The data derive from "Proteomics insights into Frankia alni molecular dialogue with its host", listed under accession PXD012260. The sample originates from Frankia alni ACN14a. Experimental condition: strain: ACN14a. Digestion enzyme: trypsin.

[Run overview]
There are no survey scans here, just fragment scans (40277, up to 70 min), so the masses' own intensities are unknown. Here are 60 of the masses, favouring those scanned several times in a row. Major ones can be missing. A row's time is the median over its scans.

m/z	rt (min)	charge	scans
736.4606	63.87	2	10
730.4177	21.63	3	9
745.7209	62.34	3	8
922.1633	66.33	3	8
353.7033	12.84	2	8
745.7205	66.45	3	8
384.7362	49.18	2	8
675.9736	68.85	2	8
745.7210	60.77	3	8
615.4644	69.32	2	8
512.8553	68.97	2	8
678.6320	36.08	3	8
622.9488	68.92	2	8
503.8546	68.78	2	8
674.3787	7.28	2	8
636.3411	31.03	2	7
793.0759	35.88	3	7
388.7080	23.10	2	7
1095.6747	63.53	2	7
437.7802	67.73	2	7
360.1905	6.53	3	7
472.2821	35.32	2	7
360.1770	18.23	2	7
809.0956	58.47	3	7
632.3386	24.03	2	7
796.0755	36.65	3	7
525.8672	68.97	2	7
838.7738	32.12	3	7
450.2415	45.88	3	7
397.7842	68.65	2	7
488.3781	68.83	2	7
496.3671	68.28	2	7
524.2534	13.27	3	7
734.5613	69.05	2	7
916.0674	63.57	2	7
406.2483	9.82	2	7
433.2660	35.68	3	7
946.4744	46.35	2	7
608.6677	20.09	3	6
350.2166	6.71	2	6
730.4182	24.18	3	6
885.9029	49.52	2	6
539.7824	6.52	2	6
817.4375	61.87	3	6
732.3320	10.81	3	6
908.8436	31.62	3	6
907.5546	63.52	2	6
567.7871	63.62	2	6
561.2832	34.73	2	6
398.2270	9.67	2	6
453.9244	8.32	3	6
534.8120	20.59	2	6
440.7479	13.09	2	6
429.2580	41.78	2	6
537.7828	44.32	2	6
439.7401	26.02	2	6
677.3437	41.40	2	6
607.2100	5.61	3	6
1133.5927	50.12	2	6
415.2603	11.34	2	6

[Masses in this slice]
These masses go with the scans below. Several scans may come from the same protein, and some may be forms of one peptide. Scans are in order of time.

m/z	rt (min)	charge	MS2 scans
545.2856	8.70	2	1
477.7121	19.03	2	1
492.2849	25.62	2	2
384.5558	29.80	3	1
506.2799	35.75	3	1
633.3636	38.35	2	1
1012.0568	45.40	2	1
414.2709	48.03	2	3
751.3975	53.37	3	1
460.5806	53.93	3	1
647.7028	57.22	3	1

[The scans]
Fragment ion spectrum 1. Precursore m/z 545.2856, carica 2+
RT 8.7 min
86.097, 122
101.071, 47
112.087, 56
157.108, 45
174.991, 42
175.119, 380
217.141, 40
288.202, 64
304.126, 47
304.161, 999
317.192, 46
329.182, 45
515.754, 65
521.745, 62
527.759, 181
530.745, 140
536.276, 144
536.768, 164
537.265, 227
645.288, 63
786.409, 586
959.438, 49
Identified fragments:
y1	175.119
y2	304.161
b3	329.182
b7	786.409
y1-H2O	157.108
y5-NH3	645.288
y8-NH3	959.438
precursor-H2O²⁺	536.276
precursor-NH3²⁺	536.768
imm L/I	86.097
imm Q	101.071
imm R-NH3	112.087
Putative peptide: LSQVSRDER [55%]
From: Acyl-CoA thioesterase-like N-terminal HotDog domain-containing protein (FRAAL3383, Q0RKD1), if the peptide is right

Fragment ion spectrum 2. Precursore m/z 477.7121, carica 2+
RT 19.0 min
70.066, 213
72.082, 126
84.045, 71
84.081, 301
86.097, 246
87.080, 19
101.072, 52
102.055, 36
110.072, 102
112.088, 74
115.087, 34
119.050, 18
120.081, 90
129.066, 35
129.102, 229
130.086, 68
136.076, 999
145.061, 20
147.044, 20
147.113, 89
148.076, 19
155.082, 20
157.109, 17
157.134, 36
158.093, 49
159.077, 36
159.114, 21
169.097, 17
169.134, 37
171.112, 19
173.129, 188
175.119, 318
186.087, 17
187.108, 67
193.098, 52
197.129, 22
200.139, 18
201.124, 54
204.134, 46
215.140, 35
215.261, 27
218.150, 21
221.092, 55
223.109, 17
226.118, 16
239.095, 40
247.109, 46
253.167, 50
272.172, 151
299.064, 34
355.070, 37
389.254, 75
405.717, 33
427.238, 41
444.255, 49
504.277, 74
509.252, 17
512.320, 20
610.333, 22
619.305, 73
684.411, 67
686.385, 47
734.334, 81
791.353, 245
Identified fragments:
y1	175.119
y3	389.254
y4	504.277
y5	619.305
y6	734.334
y7	791.353
b2	221.092
y1-H2O	157.109
y1-NH3	158.093
a2	193.098
int. TI-H2O	197.129
int. TI	215.140
imm L/I	86.097
imm R-NH3	112.088
imm Y	136.076
Putative peptide: YGDDDTIR [99%]
From: CoA-binding enzyme (FRAAL5058, Q0RFP3)

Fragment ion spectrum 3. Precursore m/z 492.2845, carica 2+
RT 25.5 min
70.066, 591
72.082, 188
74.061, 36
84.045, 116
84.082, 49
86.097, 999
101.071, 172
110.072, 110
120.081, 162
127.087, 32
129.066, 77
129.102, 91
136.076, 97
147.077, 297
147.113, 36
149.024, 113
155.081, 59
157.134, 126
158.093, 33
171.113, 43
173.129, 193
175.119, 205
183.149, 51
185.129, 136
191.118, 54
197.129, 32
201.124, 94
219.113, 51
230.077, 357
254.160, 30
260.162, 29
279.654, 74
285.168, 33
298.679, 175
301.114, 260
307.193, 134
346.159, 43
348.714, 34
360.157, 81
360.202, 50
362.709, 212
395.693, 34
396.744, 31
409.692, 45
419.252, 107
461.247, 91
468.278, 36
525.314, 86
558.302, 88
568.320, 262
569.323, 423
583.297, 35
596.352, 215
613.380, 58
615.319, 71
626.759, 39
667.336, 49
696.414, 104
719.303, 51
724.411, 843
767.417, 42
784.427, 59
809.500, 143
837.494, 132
Identified fragments:
y2	147.077
y3	260.162
b2	254.160
b5	525.314
b6	596.352
b6²⁺	298.679
b7	724.411
b7²⁺	362.709
b8	837.494
b8²⁺	419.252
y2-H2O	129.066
a7	696.414
a8	809.500
int. LA-CO	157.134
int. LA	185.129
imm P	70.066
imm T	74.061
imm Q-NH3	84.045
imm L/I	86.097
imm Q	101.071
Putative peptide: RPLTGAQLAG [99%]
From: Two-component system response regulator (FRAAL5119, Q0RFI4)

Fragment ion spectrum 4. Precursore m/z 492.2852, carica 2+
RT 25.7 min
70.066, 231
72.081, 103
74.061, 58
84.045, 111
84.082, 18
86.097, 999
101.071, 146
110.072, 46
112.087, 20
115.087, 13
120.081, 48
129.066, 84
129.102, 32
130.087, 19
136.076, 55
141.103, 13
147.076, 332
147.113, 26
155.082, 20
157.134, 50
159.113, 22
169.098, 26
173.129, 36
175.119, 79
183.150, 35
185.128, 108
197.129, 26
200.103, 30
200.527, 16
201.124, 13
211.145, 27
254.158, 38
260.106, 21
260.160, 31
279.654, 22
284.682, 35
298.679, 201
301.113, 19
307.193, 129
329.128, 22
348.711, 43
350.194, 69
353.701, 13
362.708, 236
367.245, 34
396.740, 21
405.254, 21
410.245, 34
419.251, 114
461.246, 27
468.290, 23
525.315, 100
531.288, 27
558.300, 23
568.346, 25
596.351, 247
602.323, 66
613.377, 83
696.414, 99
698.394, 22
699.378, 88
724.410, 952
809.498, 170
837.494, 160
The same precursor as scan 3 and at about the same time. The peaks in common include scan 3's b6, b6²⁺, b7, b7²⁺, b8, b8²⁺, y2 and y3.
Identified fragments:
y2	147.076
y3	260.160
b2	254.158
b3	367.245
b4	468.290
b5	525.315
b6	596.351
b6²⁺	298.679
b7	724.410
b7²⁺	362.708
b8	837.494
b8²⁺	419.251
y2-H2O	129.066
b7-H2O²⁺	353.701
b8-H2O²⁺	410.245
a7	696.414
a8	809.498
int. LA-CO	157.134
int. PL-CO	183.150
int. LA	185.128
int. AQ	200.103
int. PL	211.145
imm P	70.066
imm T	74.061
imm Q-NH3	84.045
imm L/I	86.097
imm Q	101.071
imm R-NH3	112.087
Putative peptide: RPLTGAQLAG [99%]
From: Two-component system response regulator (FRAAL5119, Q0RFI4)

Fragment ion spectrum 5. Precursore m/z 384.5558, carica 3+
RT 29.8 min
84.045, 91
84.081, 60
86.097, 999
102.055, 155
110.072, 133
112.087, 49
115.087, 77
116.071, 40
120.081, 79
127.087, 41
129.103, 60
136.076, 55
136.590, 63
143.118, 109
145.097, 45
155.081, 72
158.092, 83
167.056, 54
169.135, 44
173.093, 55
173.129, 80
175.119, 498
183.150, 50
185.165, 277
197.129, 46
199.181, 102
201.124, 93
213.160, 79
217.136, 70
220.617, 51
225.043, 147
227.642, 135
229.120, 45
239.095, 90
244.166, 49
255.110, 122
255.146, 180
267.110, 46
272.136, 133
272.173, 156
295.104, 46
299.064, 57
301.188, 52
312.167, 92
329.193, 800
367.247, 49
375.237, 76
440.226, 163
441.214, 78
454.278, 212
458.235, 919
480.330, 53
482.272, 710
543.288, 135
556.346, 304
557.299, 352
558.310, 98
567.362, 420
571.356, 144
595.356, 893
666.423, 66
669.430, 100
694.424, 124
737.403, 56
Identified fragments:
y1	175.119
y2	272.173
y2²⁺	136.590
y3	329.193
y4	458.235
y5	557.299
b2	272.136
b4	482.272
b5	595.356
b6	694.424
y1-NH3	158.092
y2-NH3	255.146
y3-NH3	312.167
y4-H2O	440.226
y4-NH3	441.214
y4-H2O²⁺	220.617
b2-NH3	255.110
a4	454.278
a5	567.362
int. GP-CO	127.087
int. GP	155.081
int. LV-CO	185.165
int. VE-CO	201.124
int. LV	213.160
int. VE	229.120
int. RPL	367.247
int. RPLL	480.330
imm E-H2O	84.045
imm L/I	86.097
imm E	102.055
imm R-NH3	112.087
Putative peptide: DRPLLVEGPR [99%]
From: Shikimate kinase (aroK, Q0RF71)

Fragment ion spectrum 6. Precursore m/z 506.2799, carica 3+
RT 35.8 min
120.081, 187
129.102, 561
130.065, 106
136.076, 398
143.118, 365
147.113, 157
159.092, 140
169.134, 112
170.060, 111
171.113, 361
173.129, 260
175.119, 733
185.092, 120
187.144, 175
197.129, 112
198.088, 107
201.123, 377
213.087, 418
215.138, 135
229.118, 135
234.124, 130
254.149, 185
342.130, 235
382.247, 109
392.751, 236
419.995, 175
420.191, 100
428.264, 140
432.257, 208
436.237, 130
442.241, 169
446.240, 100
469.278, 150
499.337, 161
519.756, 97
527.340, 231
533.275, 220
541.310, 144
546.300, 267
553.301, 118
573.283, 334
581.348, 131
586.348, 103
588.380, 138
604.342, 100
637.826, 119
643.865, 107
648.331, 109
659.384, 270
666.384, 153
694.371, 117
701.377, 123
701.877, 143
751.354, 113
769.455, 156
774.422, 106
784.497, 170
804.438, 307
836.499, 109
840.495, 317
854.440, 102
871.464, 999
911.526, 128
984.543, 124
Identified fragments:
y1	175.119
y4	432.257
y5	546.300
y6	659.384
y8	871.464
y8²⁺	436.237
y9	984.543
b2	201.123
b5	533.275
y8-NH3	854.440
b5-CH4SO	469.278
a2	173.129
int. SGM(ox)K	420.191
int. GM(ox)KI	446.240
Putative peptide: LSGM(ox)KIPDLNSGLR [90%]
From: Glycosyl transferase (FRAAL1248, Q0RRB1)

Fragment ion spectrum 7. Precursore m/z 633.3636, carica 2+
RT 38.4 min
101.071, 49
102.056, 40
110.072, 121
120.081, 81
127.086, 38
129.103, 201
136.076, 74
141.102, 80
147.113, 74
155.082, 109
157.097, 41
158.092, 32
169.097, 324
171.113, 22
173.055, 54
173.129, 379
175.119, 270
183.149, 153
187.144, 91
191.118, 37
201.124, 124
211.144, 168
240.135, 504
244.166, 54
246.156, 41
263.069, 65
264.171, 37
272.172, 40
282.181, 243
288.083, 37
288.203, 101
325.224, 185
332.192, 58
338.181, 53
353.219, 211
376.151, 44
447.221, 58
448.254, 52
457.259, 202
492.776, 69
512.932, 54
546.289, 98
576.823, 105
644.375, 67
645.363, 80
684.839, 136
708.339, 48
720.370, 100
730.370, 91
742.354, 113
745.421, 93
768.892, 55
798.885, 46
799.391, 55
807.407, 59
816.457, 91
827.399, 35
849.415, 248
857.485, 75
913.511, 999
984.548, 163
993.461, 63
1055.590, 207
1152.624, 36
Identified fragments:
y1	175.119
y2	246.156
y6	644.375
y7	745.421
y8	816.457
y9	913.511
y9²⁺	457.259
y10	984.548
y10²⁺	492.776
y11	1055.590
y12²⁺	576.823
b2	211.144
b3	282.181
b4	353.219
y1-NH3	158.092
y9-H2O²⁺	448.254
b3-H2O	264.171
a2	183.149
a4	325.224
int. PA-CO	141.102
int. PA	169.097
int. VA	171.113
int. PAA	240.135
imm E	102.056
Putative peptide: LPAAPATGELVAR [99%]
From: Homoserine kinase (thrB, Q0RD97)

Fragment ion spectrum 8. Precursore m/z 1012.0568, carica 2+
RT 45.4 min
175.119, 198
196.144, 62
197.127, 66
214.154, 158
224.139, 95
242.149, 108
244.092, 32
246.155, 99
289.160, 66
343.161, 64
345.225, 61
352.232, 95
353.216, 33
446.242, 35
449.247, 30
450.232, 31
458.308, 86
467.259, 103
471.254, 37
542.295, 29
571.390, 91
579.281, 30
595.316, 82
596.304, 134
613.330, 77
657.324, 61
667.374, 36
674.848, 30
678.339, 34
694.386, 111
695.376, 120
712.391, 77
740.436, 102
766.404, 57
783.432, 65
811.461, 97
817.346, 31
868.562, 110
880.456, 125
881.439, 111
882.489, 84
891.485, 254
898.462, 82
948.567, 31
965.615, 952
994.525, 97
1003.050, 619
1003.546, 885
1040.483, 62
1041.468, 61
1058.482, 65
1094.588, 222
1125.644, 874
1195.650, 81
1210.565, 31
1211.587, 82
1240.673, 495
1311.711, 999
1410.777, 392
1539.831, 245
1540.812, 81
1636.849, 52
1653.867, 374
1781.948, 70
Identified fragments:
y1	175.119
y2	246.155
y3	345.225
y4	458.308
y5	571.390
y8	868.562
y9	965.615
y10	1125.644
y11	1240.673
y12	1311.711
y13	1410.777
y14	1539.831
y15	1653.867
y16	1781.948
y16²⁺	891.485
b2	242.149
b5	613.330
b6	712.391
b7	783.432
b8	898.462
b9	1058.482
y15-NH3	1636.849
y16-H2O²⁺	882.489
b2-H2O	224.139
b3-H2O	352.232
b3-NH3	353.216
b4-NH3	467.259
b5-H2O	595.316
b5-NH3	596.304
b6-H2O	694.386
b6-NH3	695.376
b7-NH3	766.404
b8-H2O	880.456
b8-NH3	881.439
b9-H2O	1040.483
b9-NH3	1041.468
a2	214.154
precursor-H2O²⁺	1003.050
precursor-NH3²⁺	1003.546
int. NE	244.092
int. NEV	343.161
int. KNEV	471.254
Putative peptide: QLKNEVADC(cam)PPTVLLVAR [99%]
From: Two-component system response regulator (FRAAL5119, Q0RFI4)

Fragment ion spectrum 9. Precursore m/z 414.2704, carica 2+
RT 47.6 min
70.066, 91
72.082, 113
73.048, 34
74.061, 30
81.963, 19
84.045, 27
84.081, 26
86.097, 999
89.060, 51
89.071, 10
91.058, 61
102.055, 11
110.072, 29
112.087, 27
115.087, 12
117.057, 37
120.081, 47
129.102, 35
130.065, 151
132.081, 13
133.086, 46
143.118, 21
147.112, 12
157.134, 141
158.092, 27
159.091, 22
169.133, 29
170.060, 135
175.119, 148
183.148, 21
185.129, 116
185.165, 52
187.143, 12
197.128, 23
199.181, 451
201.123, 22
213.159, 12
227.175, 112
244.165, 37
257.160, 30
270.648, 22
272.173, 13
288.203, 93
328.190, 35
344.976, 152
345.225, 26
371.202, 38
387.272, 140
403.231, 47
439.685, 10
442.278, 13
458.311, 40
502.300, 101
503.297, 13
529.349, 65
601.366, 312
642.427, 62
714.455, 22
Identified fragments:
y1	175.119
y3	387.272
y4	502.300
y5	601.366
y6	714.455
b2	227.175
y1-NH3	158.092
y2-NH3	257.160
a2	199.181
int. IV-CO	185.165
int. IV	213.159
int. IVD	328.190
imm V	72.082
imm L/I	86.097
imm R-NH3	112.087
Putative peptide: LIVDLVR [95%]
From: Glycosyl transferase (FRAAL1248, Q0RRB1)
Probable second peptide in the scan: IALALGIR, charge 2, m/z 413.78; its peaks: b2 185.129, y2 288.203, y3 345.225, y4 458.311, y5 529.349, y6 642.427

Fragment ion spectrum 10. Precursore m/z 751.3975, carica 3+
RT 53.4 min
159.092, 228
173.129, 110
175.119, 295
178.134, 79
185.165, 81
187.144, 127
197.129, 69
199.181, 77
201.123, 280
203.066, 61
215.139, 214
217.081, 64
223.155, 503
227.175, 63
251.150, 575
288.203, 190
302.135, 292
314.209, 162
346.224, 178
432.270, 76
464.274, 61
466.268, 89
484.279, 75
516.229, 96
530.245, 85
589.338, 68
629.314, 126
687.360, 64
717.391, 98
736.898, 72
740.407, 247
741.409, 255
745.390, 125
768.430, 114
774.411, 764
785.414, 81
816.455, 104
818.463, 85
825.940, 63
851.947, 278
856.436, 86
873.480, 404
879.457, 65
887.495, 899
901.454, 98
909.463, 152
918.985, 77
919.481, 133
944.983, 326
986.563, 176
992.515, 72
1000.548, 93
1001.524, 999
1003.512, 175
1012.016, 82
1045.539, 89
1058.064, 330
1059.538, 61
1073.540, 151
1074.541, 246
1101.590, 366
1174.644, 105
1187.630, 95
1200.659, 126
Identified fragments:
y1	175.119
y3	432.270
y12²⁺	687.360
y13²⁺	736.898
y15²⁺	851.947
y16²⁺	909.463
y17²⁺	944.983
y18²⁺	1001.524
y19²⁺	1058.064
b2	251.150
b8	879.457
y8-NH3	901.454
y18-H2O²⁺	992.515
b3-H2O	346.224
a2	223.155
precursor-H2O³⁺	745.390
imm W	159.092
Putative peptide: HLLADTEVWAVVGLSNDTRR [99%]
From: CoA-binding enzyme (FRAAL5058, Q0RFP3)

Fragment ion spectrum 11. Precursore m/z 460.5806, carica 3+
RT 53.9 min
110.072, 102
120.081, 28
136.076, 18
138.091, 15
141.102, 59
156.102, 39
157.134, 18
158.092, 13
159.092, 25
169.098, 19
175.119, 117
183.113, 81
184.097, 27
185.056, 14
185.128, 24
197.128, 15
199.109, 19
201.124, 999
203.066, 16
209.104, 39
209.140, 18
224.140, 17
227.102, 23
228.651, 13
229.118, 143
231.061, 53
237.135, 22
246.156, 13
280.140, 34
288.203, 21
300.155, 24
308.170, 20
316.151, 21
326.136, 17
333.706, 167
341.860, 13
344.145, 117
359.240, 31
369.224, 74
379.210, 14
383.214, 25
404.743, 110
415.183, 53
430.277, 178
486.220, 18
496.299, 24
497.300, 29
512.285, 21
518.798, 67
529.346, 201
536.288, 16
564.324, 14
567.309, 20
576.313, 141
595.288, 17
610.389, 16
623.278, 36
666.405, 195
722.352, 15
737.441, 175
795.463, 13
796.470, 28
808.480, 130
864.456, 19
Identified fragments:
y1	175.119
y2	288.203
y3	359.240
y4	430.277
y5	529.346
y6	666.405
y6²⁺	333.706
y7	737.441
y7²⁺	369.224
y8	808.480
y8²⁺	404.743
y10²⁺	518.798
y11²⁺	576.313
b2	229.118
b3	344.145
y1-NH3	158.092
y11-H2O²⁺	567.309
b3-H2O	326.136
a2	201.124
a3	316.151
int. LA-CO	157.134
int. LA	185.128
int. DD-CO	203.066
int. AH	209.104
int. HV-CO	209.140
int. DD	231.061
int. HV	237.135
int. AAH	280.140
int. DLA	300.155
int. AHV	308.170
int. AAHV	379.210
int. DDLA	415.183
imm H	110.072
Putative peptide: DLDDLAAHVAALR [99%]
From: ROK Kinase (FRAAL0917, Q0RS82)

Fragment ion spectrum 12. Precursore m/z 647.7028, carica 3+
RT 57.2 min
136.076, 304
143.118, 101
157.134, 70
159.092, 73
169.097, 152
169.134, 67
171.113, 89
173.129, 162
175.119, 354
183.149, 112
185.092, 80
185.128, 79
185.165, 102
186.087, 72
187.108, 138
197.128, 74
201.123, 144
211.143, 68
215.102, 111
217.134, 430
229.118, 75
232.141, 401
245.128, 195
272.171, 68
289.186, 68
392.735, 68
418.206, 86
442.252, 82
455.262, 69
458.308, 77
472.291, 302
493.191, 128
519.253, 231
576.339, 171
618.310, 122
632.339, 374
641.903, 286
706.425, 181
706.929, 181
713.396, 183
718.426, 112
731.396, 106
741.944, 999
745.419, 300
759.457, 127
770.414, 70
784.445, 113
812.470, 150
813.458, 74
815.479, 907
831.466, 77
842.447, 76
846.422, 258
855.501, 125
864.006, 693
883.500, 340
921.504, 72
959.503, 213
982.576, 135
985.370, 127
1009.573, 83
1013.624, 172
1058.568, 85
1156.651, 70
Identified fragments:
y1	175.119
y4	472.291
y6	718.426
y9	1013.624
y11²⁺	641.903
y12²⁺	706.425
y13²⁺	741.944
y14²⁺	815.479
y15²⁺	864.006
y15³⁺	576.339
b2	215.102
y4-NH3	455.262
a2	187.108
y12²⁺ isotope	706.929
Putative peptide: VDPFAELRPVVFVPTVR [99%]
From: Homoserine kinase (thrB, Q0RD97)

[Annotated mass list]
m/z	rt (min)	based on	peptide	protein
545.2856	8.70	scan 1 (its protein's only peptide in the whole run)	LSQVSRDER (uncertain)	Acyl-CoA thioesterase-like N-terminal HotDog domain-containing protein (Q0RKD1), if the peptide is right (rests on one peptide)
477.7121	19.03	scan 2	YGDDDTIR	CoA-binding enzyme (Q0RFP3)
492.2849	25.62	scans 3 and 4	RPLTGAQLAG	Two-component system response regulator (Q0RFI4)
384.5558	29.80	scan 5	DRPLLVEGPR	aroK
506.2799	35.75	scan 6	LSGM(ox)KIPDLNSGLR	Glycosyl transferase (Q0RRB1)
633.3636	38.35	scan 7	LPAAPATGELVAR	thrB
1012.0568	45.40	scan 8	QLKNEVADC(cam)PPTVLLVAR	Two-component system response regulator (Q0RFI4)
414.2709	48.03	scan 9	LIVDLVR	Glycosyl transferase (Q0RRB1)
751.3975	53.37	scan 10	HLLADTEVWAVVGLSNDTRR	CoA-binding enzyme (Q0RFP3)
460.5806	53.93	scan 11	DLDDLAAHVAALR	ROK Kinase (Q0RS82)
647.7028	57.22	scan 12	VDPFAELRPVVFVPTVR	thrB

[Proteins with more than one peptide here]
- Scans 2 and 10: 2 peptides of CoA-binding enzyme (FRAAL5058, Q0RFP3). These scans cover residues 7-34 of its 144 residues.
- Scans 3, 4 and 8: 2 peptides of Two-component system response regulator (FRAAL5119, Q0RFI4). These scans cover residues 72-89 and 133-142 of its 142 residues.
- Scans 6 and 9: 2 peptides of Glycosyl transferase (FRAAL1248, Q0RRB1). These scans cover residues 180-193 and 285-291 of its 327 residues.
- Scans 7 and 12: 2 peptides of Homoserine kinase (thrB, Q0RD97). These scans cover residues 222-238 and 300-312 of its 371 residues.